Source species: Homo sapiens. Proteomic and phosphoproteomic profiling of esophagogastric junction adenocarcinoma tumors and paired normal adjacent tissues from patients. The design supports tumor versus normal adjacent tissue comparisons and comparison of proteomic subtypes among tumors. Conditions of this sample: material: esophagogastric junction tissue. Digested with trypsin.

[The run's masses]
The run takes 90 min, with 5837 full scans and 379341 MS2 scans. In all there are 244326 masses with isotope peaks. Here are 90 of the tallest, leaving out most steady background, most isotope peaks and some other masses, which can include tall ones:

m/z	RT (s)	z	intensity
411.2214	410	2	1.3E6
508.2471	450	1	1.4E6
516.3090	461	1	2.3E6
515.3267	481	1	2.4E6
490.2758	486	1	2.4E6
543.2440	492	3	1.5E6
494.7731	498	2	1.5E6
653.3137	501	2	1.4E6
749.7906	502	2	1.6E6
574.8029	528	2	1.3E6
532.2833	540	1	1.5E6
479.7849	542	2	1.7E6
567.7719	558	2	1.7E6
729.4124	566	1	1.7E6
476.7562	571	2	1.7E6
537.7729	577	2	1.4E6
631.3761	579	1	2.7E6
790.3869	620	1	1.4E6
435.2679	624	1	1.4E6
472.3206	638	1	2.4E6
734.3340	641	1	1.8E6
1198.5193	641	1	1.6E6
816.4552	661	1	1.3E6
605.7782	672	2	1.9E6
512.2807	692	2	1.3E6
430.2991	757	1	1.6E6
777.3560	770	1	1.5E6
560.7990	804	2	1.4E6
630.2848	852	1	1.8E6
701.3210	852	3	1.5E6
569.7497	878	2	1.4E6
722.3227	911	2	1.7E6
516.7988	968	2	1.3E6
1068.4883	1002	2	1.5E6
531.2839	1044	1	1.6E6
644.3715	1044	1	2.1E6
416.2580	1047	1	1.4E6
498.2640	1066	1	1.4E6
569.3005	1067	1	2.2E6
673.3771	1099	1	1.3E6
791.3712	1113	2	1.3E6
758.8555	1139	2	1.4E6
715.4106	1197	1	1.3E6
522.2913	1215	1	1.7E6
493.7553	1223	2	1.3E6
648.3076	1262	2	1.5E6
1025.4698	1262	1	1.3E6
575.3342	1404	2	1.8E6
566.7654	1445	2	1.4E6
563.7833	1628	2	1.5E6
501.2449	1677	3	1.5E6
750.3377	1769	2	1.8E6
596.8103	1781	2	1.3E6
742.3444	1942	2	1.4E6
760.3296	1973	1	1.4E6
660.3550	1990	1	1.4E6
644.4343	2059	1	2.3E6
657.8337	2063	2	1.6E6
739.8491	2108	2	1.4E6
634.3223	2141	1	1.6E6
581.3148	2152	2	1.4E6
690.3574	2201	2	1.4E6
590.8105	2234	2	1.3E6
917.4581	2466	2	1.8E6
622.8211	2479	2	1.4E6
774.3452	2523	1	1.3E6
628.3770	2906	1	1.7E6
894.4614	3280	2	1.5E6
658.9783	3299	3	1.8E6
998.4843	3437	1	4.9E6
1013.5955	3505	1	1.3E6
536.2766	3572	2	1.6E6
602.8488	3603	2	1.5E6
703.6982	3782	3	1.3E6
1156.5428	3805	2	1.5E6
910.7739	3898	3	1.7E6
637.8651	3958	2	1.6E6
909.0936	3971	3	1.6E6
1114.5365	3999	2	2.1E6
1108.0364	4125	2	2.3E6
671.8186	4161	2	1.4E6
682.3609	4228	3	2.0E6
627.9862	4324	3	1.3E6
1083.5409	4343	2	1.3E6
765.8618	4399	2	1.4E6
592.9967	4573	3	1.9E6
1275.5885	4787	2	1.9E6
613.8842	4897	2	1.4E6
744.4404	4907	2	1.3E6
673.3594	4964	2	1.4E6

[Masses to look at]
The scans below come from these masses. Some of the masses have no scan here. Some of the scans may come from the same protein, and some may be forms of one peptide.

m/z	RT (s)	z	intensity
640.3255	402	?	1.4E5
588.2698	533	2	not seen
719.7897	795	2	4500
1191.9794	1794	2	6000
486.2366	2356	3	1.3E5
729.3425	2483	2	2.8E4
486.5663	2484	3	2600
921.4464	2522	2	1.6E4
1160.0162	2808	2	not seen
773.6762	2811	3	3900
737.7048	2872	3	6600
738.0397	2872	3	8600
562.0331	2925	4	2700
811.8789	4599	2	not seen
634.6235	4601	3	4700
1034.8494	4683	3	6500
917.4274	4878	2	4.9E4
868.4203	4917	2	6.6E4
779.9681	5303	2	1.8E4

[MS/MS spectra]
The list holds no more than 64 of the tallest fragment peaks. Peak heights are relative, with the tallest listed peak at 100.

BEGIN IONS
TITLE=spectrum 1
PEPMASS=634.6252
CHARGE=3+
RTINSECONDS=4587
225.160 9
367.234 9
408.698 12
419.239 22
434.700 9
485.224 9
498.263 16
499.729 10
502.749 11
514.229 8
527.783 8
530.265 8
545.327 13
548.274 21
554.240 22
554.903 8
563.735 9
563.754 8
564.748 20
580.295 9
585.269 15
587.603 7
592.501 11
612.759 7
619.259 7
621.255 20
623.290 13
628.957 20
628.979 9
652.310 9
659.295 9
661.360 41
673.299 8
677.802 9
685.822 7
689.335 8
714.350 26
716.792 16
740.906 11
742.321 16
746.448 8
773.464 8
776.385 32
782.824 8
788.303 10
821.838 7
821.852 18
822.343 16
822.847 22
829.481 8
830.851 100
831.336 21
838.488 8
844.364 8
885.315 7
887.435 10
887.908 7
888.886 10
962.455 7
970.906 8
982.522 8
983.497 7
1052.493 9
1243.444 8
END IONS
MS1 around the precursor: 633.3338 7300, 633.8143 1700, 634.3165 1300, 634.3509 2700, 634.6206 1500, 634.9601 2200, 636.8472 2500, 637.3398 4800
Interpretation: KIPNPDFFEDLEPFR + a calcium ion in place of two protons (+37.947 Da) (site open) - low
Annotated peaks: 225.160 b_2-17, 419.239 y_3, 530.265 y_4-18, 548.274 y_4, 563.754 b_9^2+, 612.759 b_10-17^2+, 619.259 y_9^2+, 621.255 b_10^2+, 628.957 prec-17^3+, 661.360 y_5, 677.802 b_11^2+, 716.792 y_11-17^2+, 742.321 b_12^2+, 776.385 y_6, 821.852 y_13-18^2+, 822.343 y_13-17^2+, 822.847 y_13-17^2+ M+1, 830.851 y_13^2+

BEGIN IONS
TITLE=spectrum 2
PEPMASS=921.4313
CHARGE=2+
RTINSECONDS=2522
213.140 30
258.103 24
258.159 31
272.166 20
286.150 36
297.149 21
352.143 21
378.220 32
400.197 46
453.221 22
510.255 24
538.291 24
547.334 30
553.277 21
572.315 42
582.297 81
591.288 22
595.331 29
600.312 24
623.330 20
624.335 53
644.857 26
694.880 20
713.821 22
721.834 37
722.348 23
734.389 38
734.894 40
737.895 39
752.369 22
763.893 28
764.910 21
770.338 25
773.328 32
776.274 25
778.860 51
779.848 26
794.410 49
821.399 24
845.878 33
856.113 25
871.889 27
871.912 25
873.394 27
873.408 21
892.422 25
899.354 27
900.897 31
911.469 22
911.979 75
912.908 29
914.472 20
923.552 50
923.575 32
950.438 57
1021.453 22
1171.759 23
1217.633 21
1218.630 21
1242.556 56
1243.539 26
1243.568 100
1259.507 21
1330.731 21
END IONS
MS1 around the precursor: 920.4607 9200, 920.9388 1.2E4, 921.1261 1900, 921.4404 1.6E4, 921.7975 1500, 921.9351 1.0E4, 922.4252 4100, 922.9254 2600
Interpretation: VWNSIYEENC[Carbamidomethyl]FKPR - high
Annotated peaks: 258.159 a_2, 286.150 b_2, 400.197 b_3, 547.334 y_4, 572.315 a_5, 582.297 b_5-18, 600.312 b_5, 721.834 y_11^2+, 770.338 y_12-17^2+, 778.860 y_12^2+, 821.399 y_6, 871.912 y_13^2+, 892.422 b_7, 912.908 prec-17^2+, 950.438 y_7, 1021.453 b_8, 1242.556 y_9

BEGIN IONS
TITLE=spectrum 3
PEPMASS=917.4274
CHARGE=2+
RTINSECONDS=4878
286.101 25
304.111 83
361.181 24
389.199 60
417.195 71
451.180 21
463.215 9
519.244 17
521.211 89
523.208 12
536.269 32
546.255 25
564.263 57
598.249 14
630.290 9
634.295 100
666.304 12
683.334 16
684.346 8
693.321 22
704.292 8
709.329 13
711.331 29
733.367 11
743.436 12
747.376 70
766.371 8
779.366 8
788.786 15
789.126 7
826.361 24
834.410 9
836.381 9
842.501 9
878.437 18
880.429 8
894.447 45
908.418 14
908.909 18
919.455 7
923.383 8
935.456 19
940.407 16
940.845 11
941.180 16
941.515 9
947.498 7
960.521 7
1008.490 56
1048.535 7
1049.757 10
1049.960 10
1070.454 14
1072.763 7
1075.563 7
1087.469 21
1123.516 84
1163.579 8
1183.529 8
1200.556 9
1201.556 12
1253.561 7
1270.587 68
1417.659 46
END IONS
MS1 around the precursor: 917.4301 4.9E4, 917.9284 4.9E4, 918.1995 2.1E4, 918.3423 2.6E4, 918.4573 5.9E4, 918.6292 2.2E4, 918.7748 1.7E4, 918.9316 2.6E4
Interpretation: TSDIFFDNFIIC[Carbamidomethyl]ADR - high
Annotated peaks: 286.101 b_3-18, 304.111 b_3, 361.181 y_3, 389.199 a_4, 417.195 b_4, 463.215 internal SDIF, 521.211 y_4, 536.269 a_5, 546.255 b_5-18, 564.263 b_5, 634.295 y_5, 683.334 a_6, 693.321 b_6-18, 709.329 y_11^2+, 711.331 b_6, 747.376 y_6, 826.361 b_7, 894.447 y_7, 908.418 prec-18^2+, 908.909 prec-17^2+, 923.383 b_8-17, 940.407 b_8, 1008.490 y_8, 1070.454 b_9-17, 1087.469 b_9, 1123.516 y_9, 1183.529 b_10-17, 1200.556 b_10, 1201.556 b_10 M+1, 1253.561 y_10-17, 1270.587 y_10, 1417.659 y_11

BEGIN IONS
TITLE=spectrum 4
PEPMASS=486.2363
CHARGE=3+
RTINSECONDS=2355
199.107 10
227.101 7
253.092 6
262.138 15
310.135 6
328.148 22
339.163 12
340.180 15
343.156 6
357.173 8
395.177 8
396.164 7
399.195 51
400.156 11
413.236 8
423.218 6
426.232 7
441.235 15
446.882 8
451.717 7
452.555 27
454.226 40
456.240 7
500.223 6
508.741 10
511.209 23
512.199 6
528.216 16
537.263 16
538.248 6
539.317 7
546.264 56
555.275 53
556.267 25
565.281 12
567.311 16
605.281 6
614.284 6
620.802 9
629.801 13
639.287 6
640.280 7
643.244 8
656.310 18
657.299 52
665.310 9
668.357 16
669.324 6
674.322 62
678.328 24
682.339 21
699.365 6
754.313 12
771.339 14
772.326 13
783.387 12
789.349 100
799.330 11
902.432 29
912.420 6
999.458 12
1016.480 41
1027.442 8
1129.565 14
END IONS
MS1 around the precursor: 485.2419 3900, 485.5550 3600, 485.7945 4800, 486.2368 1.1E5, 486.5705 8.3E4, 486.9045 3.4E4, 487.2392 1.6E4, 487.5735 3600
Interpretation: TPELNLDQFHDK - high
Annotated peaks: 199.107 b_2, 227.101 internal PE, 253.092 internal HD, 262.138 y_2, 310.135 b_3-18, 328.148 b_3, 339.163 internal ELN-18, 357.173 internal ELN, 395.177 y_6^2+, 399.195 y_3, 400.156 internal FHD, 413.236 a_4, 423.218 b_4-18, 441.235 b_4, 451.717 y_7^2+, 452.555 y_11^3+, 454.226 internal PELN, 456.240 internal LNLD, 500.223 y_8-17^2+, 508.741 y_8^2+, 528.216 internal DQFH, 537.263 b_5-18, 538.248 b_5-17, 546.264 y_4, 555.275 b_5, 565.281 y_9^2+, 567.311 internal PELNL, 620.802 y_10-18^2+, 629.801 y_10^2+, 656.310 y_5-18, 657.299 y_5-17, 668.357 b_6, 669.324 y_11-18^2+, 674.322 y_5, 678.328 y_11^2+, 682.339 internal PELNLD, 771.339 y_6-18, 772.326 y_6-17, 783.387 b_7, 789.349 y_6, 902.432 y_7, 1016.480 y_8, 1129.565 y_9

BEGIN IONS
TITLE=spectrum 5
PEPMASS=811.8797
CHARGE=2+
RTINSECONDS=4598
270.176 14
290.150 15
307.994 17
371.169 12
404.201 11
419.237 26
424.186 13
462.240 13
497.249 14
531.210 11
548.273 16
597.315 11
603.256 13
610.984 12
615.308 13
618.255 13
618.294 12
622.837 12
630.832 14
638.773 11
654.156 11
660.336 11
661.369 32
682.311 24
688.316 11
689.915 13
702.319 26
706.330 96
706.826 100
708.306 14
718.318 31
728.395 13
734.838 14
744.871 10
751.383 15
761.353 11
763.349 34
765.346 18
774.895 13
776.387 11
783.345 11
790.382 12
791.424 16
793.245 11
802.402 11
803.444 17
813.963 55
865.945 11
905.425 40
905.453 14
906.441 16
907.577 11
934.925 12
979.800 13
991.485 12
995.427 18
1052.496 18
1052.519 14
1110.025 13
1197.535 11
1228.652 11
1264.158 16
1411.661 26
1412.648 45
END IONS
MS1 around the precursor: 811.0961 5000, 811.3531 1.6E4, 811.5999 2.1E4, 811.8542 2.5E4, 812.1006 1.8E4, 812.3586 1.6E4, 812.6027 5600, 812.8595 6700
Interpretation: PNPDFFEDLEPFR - high
Annotated peaks: 419.237 y_3, 424.186 b_4, 548.273 y_4, 661.369 y_5, 706.330 y_11^2+, 706.826 y_11^2+ M+1, 718.318 b_6, 763.349 y_12^2+, 776.387 y_6, 905.425 y_7, 1052.496 y_8, 1411.661 y_11

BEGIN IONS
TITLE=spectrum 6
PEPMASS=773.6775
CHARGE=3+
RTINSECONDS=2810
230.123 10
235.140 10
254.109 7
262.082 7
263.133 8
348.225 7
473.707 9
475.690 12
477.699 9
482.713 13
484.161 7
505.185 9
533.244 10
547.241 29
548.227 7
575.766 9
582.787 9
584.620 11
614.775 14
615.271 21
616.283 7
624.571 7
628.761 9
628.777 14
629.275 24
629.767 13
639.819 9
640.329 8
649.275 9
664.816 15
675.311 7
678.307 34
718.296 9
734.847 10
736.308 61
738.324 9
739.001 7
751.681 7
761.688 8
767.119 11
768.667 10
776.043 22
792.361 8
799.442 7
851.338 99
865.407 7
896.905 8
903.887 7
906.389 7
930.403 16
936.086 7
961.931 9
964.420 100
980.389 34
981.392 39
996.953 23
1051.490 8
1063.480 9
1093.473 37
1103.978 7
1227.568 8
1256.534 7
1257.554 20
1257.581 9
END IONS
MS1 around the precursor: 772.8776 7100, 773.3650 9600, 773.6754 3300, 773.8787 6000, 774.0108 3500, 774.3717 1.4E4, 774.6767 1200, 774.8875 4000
Interpretation: YYAEC[Carbamidomethyl]HGVIYVIDSTDEER - high
Annotated peaks: 473.707 y_8-18^2+, 482.713 y_8^2+, 484.161 internal EC[Carbamidomethyl]HG, 547.241 b_9^2+, 548.227 y_4, 628.777 b_10^2+, 649.275 y_5, 678.307 b_11^2+, 718.296 y_6-18, 734.847 b_12^2+, 736.308 y_6, 792.361 b_13^2+, 851.338 y_7, 896.905 y_15^2+, 964.420 y_8, 980.389 b_8, 981.392 b_8 M+1, 996.953 y_17^2+, 1063.480 y_9, 1093.473 b_9, 1256.534 b_10

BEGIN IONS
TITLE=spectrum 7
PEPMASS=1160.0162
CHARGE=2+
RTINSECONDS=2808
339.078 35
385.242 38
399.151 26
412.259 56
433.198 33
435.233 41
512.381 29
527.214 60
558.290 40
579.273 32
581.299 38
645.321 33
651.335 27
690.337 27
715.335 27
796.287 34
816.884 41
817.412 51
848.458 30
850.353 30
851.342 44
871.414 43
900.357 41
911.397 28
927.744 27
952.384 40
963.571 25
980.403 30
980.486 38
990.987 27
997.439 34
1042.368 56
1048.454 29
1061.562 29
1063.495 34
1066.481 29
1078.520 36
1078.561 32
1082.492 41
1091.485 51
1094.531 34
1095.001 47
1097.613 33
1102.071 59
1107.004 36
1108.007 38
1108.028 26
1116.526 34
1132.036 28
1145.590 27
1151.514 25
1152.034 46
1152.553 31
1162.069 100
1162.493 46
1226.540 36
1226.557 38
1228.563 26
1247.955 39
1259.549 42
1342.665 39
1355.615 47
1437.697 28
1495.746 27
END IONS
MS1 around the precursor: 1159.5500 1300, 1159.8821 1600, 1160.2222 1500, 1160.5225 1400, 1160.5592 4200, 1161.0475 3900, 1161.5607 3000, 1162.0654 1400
Same neutral mass as scan 6, at another charge and at about the same time. Shared peaks include that scan's b_8, y_7 and y_9.
Interpretation: YYAEC[Carbamidomethyl]HGVIYVIDSTDEER - high
Annotated peaks: 433.198 y_3, 527.214 b_4, 816.884 y_14^2+, 851.342 y_7, 980.403 b_8, 1063.495 y_9, 1151.514 prec-17^2+, 1226.557 y_10, 1355.615 b_11, 1495.746 y_13

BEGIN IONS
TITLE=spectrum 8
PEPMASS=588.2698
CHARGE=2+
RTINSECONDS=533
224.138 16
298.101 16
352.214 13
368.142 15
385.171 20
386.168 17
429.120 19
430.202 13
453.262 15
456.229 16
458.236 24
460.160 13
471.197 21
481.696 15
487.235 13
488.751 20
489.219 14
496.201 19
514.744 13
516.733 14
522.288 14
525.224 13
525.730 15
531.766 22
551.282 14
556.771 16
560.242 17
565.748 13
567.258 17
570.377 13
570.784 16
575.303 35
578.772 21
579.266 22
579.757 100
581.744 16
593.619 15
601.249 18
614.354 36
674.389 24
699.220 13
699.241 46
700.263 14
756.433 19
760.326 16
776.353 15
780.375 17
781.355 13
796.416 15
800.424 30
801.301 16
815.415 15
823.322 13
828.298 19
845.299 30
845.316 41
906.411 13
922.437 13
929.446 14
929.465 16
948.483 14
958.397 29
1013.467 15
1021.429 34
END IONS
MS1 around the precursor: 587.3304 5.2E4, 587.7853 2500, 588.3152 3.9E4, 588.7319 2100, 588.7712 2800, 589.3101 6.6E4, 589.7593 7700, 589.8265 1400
Interpretation: [Delta:H(2)C(2)]-KDDTDDEIAK - fairly high
Annotated peaks: 368.142 b_3-17, 385.171 b_3, 575.303 y_5, 579.266 prec-18^2+, 579.757 prec-17^2+, 601.249 b_5, 699.241 b_6-17, 828.298 b_7-17, 845.316 b_7, 906.411 y_8, 958.397 b_8, 1021.429 y_9

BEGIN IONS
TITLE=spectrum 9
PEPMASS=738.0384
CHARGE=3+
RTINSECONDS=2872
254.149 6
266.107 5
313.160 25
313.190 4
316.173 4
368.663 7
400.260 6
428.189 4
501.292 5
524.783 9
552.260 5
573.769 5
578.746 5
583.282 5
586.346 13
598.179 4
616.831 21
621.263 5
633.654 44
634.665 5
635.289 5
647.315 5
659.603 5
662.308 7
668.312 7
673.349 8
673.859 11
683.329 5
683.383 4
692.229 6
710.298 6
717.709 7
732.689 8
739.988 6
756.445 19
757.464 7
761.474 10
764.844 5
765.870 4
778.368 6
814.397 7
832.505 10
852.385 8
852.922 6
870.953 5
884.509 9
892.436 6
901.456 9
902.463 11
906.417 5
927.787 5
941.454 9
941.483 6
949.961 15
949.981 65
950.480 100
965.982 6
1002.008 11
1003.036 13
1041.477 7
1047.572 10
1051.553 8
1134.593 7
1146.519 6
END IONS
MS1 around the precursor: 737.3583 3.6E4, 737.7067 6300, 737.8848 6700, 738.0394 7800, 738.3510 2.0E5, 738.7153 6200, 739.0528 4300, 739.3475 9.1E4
Interpretation: unassigned

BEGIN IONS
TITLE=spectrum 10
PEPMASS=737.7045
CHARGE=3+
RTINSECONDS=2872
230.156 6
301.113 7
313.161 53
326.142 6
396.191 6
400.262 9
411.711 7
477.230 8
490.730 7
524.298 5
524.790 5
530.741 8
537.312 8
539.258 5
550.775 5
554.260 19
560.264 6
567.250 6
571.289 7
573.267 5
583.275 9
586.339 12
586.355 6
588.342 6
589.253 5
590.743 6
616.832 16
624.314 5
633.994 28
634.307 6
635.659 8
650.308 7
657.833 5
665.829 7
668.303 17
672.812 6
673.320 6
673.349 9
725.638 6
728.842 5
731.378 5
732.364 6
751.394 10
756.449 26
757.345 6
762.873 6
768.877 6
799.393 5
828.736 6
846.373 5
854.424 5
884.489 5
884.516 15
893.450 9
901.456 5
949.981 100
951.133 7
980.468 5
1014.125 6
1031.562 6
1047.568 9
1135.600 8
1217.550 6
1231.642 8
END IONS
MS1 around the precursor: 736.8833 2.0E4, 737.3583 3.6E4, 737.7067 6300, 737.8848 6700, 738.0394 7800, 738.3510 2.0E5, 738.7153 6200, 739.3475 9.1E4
Interpretation: WKPPM[Oxidation]ID[Dehydrated]NPSYQGIWKPR - very low; alternatively W[Oxidation]KPPMID[Dehydrated]NPSYQGIWKPR - very low
Annotated peaks for the leading candidate: 400.262 y_3, 490.730 b_8^2+, 524.298 y_8^2+, 530.741 b_9-17^2+, 539.258 b_9^2+, 586.339 y_4, 673.349 y_11^2+, 751.394 b_6-18, 756.449 y_6, 884.516 y_7, 980.468 b_8, 1047.568 y_8, 1231.642 y_10

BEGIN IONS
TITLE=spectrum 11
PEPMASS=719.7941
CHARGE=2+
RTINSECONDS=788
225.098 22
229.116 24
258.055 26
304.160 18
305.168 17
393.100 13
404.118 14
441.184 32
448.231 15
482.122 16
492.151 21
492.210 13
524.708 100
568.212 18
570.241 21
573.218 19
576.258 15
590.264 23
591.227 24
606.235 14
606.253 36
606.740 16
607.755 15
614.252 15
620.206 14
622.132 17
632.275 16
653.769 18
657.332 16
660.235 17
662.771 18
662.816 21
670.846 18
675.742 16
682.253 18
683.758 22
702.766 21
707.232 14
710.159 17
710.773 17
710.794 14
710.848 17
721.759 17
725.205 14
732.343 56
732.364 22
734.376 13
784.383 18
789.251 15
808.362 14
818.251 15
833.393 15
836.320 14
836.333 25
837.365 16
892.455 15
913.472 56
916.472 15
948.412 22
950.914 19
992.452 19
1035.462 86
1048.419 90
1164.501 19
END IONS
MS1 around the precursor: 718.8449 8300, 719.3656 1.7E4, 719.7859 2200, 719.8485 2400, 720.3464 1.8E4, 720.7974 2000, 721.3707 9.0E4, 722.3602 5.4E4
Interpretation: NC[Carbamidomethyl]ESDTEEDIAR - high
Annotated peaks: 258.055 b_2-17, 404.118 b_3, 653.769 y_11-18^2+, 662.771 y_11^2+, 707.232 b_6, 710.794 prec-18^2+, 732.343 y_6, 818.251 b_7-18, 833.393 y_7, 948.412 y_8, 1035.462 y_9, 1164.501 y_10

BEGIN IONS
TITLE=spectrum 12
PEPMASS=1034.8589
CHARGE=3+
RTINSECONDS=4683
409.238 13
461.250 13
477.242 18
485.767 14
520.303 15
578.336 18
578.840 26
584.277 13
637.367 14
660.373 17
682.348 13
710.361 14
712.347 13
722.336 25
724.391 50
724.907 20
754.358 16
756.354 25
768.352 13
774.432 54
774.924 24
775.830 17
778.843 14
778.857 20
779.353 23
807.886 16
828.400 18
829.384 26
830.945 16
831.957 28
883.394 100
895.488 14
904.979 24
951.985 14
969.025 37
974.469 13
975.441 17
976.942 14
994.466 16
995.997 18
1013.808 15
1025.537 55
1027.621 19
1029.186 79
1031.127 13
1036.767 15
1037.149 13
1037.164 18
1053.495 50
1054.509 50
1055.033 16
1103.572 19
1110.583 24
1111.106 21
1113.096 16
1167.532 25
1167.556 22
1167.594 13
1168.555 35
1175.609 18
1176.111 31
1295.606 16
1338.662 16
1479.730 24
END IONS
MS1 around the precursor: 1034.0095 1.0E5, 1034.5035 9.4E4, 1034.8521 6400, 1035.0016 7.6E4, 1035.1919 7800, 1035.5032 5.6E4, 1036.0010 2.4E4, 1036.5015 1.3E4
Interpretation: LFDTKPLIVQYEVNFQNGIEC[Carbamidomethyl]GGAYVK - fairly high
Annotated peaks: 409.238 y_3, 477.242 b_4, 578.336 b_10^2+, 578.840 b_10^2+ M+1, 584.277 y_11^2+, 724.391 b_12^2+, 754.358 y_7, 778.857 y_14^2+, 779.353 y_14^2+ M+1, 828.400 y_15^2+, 830.945 b_14^2+, 883.394 y_8, 895.488 b_15-18^2+, 1025.537 b_17^2+, 1027.621 b_9, 1029.186 prec-17^3+, 1053.495 y_10, 1110.583 b_19^2+, 1167.556 y_11, 1295.606 y_12, 1338.662 b_24-18^2+

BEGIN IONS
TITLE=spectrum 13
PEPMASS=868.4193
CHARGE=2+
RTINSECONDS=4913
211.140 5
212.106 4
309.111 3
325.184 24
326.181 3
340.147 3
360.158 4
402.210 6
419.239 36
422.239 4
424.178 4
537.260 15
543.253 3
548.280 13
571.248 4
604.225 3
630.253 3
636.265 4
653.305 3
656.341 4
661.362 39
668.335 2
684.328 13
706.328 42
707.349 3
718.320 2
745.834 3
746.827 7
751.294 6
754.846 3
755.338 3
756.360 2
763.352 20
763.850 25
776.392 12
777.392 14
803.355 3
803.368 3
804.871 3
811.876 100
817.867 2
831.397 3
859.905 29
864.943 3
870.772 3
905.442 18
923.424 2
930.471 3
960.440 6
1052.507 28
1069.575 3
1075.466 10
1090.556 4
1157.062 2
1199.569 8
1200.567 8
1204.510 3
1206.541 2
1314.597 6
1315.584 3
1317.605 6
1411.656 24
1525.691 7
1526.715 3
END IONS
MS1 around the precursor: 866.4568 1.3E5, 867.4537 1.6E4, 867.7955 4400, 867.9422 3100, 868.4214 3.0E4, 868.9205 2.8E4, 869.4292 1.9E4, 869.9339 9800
Compared with scan 5, this peptide measures about 113.08 Da heavier. Shared peaks include scan 5's y_4, y_5, y_6, y_7, y_8, y_11, y_11^2+ and y_12^2+. Shifted by that mass: scan 5's b_4 to 537.260 (b_5 here), b_6 to 831.397 (b_7 here).
Interpretation: IPNPDFFEDLEPFR - high
Annotated peaks: 211.140 b_2, 325.184 b_3, 402.210 y_3-17, 419.239 y_3, 422.239 b_4, 424.178 internal PNPD, 537.260 b_5, 548.280 y_4, 571.248 internal PNPDF, 636.265 internal PDFFE, 656.341 a_6, 661.362 y_5, 684.328 b_6, 706.328 y_11^2+, 718.320 internal PNPDFF, 751.294 internal PDFFED, 754.846 y_12-17^2+, 763.352 y_12^2+, 763.850 y_12^2+ M+1, 776.392 y_6, 803.368 y_13-17^2+, 811.876 y_13^2+, 831.397 b_7, 859.905 prec-17^2+, 905.442 y_7, 960.440 b_8, 1052.507 y_8, 1075.466 b_9, 1199.569 y_9, 1200.567 y_9 M+1, 1314.597 y_10, 1317.605 b_11, 1411.656 y_11, 1525.691 y_12

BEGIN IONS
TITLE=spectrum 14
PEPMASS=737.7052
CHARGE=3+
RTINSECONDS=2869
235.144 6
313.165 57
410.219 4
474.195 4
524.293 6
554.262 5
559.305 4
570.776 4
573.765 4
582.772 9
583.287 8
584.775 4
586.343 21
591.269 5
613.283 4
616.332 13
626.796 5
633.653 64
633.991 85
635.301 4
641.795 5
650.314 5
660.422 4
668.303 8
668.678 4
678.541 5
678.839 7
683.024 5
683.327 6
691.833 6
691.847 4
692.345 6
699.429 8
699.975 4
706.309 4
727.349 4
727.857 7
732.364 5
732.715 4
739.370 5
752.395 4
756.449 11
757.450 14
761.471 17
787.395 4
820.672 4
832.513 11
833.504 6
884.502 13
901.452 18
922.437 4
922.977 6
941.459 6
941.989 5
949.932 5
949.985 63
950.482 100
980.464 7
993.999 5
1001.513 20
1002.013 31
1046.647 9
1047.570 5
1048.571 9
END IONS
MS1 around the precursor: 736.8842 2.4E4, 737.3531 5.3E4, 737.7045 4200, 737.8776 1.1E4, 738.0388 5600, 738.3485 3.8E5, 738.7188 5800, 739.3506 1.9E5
Interpretation: WKPPM[Oxidation]ID[Dehydrated]NPSYQGIWKPR - very low; alternatively W[Oxidation]KPPMID[Dehydrated]NPSYQGIWKPR - very low
Annotated peaks for the leading candidate: 524.293 y_8^2+, 582.772 b_10^2+, 586.343 y_4, 616.332 y_10^2+, 699.429 y_5, 756.449 y_6, 884.502 y_7, 980.464 b_8, 1047.570 y_8

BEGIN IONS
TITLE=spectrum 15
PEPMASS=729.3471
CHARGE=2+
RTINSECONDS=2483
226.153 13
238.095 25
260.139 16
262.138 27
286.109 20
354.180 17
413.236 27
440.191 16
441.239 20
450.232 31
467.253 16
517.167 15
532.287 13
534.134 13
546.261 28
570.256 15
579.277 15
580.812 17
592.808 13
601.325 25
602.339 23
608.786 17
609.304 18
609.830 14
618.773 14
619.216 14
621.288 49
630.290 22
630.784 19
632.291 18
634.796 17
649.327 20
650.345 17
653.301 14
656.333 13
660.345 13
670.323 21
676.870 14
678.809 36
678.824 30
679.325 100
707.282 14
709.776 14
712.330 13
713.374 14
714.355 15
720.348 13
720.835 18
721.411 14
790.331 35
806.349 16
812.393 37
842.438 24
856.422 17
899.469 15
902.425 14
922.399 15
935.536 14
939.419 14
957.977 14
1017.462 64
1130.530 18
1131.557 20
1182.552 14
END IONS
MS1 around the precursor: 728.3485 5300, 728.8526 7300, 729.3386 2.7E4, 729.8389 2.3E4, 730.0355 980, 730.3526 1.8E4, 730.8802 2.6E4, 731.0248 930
Relative to scan 4, this peptide measures about 0.99 Da heavier. The peaks in common include that scan's b_4, y_2 and y_4. Moved by the same mass, divided by the ion's charge: scan 4's y_6 to 790.331, y_8 to 1017.462, y_10^2+ to 630.290, y_11^2+ to 678.824.
Interpretation: TPELNLDQ[Deamidated]FHDK - fairly high; alternatively TPELN[Deamidated]LDQFHDK - very low
Annotated peaks for the leading candidate: 262.138 y_2, 413.236 a_4, 441.239 b_4, 546.261 y_4, 621.288 y_10-18^2+, 630.290 y_10^2+, 650.345 b_6-18, 670.323 y_11-17^2+, 678.824 y_11^2+, 720.348 prec-18^2+, 720.835 prec-17^2+, 790.331 y_6, 1017.462 y_8, 1130.530 y_9

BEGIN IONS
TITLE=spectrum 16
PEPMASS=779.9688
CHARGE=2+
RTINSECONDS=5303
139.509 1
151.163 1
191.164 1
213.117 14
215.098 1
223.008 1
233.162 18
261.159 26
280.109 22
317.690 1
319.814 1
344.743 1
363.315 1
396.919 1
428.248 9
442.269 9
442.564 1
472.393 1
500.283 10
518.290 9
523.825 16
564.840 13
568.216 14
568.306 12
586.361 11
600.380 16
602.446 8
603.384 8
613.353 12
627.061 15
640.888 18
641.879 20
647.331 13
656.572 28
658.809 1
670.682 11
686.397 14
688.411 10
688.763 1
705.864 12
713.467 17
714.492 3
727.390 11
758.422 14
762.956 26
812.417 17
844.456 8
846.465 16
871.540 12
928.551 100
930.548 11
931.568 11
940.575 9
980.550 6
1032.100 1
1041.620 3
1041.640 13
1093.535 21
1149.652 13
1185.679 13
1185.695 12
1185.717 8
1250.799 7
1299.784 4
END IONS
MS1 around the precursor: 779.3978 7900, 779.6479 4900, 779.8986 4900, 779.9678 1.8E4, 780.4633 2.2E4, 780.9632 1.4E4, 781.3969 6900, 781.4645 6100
Interpretation: FILGSIGSAIAAVIAR - high
Annotated peaks: 233.162 a_2, 261.159 b_2, 500.283 b_5-18, 518.290 b_5, 564.840 y_12^2+, 600.380 y_6, 640.888 y_14-18^2+, 688.411 b_7, 713.467 y_7, 846.465 b_9, 871.540 y_9, 928.551 y_10, 1041.640 y_11, 1185.695 y_13

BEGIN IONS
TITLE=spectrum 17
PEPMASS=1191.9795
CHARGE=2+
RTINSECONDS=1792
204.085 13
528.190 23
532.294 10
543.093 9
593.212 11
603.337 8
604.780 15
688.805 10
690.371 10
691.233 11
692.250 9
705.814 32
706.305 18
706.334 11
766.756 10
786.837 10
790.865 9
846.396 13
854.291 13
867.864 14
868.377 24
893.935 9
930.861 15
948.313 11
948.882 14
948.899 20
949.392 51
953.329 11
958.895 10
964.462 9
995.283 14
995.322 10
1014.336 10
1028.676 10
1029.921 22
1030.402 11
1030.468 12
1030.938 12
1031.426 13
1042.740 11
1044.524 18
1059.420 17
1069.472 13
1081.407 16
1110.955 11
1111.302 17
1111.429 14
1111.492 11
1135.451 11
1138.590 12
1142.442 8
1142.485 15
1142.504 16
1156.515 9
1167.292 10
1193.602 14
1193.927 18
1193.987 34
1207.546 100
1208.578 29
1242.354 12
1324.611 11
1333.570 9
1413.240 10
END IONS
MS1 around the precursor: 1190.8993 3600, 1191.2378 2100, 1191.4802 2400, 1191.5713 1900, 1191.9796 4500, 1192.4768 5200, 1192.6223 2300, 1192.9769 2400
Interpretation: SQM[Oxidation]WTITGEYC[Carbamidomethyl]C[Carbamidomethyl]SC[Carbamidomethyl]APPYR - low
Annotated peaks: 532.294 y_4, 846.396 b_7-18

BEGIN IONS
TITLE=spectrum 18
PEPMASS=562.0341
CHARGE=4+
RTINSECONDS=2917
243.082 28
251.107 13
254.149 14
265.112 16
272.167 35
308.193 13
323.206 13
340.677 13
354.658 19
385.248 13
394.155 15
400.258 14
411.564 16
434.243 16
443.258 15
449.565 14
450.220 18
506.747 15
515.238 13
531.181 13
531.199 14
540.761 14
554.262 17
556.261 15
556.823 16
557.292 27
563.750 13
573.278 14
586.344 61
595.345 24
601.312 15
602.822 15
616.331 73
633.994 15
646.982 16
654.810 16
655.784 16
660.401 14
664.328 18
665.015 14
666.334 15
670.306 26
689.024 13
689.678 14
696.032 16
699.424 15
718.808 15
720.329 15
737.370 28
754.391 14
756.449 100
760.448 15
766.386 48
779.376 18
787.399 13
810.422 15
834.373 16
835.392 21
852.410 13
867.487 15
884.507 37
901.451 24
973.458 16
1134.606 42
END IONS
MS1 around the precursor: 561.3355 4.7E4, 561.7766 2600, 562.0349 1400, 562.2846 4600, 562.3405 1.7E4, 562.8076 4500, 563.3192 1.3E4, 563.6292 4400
Interpretation: W[Dioxidation]KPPMIDNPSYQGIWKPR - medium
Annotated peaks: 272.167 y_2, 323.206 internal KPP, 434.243 y_7-17^2+, 554.262 internal PPMID, 556.261 b_9^2+, 586.344 y_4, 601.312 y_15^3+, 616.331 y_10^2+, 699.424 y_5, 756.449 y_6, 787.399 y_13^2+, 867.487 y_7-17, 884.507 y_7, 901.451 y_15^2+, 1134.606 y_9

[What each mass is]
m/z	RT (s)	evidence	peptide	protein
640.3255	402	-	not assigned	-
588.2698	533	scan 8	[Delta:H(2)C(2)]-KDDTDDEIAK	CANX
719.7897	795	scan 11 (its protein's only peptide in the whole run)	NC[Carbamidomethyl]ESDTEEDIAR	DAPK2 (rests on one peptide)
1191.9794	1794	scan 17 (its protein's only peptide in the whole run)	SQM[Oxidation]WTITGEYC[Carbamidomethyl]C[Carbamidomethyl]SC[Carbamidomethyl]APPYR (uncertain)	CALHM4, if the peptide is right (rests on one peptide)
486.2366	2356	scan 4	TPELNLDQFHDK	CANX
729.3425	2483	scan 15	TPELNLDQ[Deamidated]FHDK (site uncertain)	CANX
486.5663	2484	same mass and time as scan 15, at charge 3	TPELNLDQ[Deamidated]FHDK (site uncertain)	CANX
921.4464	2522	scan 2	VWNSIYEENC[Carbamidomethyl]FKPR	ERO1B
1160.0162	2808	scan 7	YYAEC[Carbamidomethyl]HGVIYVIDSTDEER	ARFRP1
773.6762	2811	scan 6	YYAEC[Carbamidomethyl]HGVIYVIDSTDEER	ARFRP1
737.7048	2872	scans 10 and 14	WKPPM[Oxidation]ID[Dehydrated]NPSYQGIWKPR (only a guess)	CANX, if the peptide is right
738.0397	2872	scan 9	not assigned	-
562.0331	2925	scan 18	W[Dioxidation]KPPMIDNPSYQGIWKPR (uncertain)	CANX, if the peptide is right
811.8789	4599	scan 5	PNPDFFEDLEPFR	CANX
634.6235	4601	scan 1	KIPNPDFFEDLEPFR plus a calcium ion in place of two protons (+37.947 Da), site not determined (only a guess)	CANX, if the peptide is right
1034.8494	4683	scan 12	LFDTKPLIVQYEVNFQNGIEC[Carbamidomethyl]GGAYVK	CANX
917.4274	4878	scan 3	TSDIFFDNFIIC[Carbamidomethyl]ADR	CANX
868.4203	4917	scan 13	IPNPDFFEDLEPFR	CANX
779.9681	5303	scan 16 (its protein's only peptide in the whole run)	FILGSIGSAIAAVIAR	IFI27 (rests on one peptide)

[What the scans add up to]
- Scans 3, 4, 5, 8, 12, 13 and 15: 6 peptides of Calnexin (CANX, P27824). These scans cover residues 90-99, 140-166, 171-182, 402-415 and 430-444 of its 592 residues. Scans 1, 10, 14 and 18 may belong here too.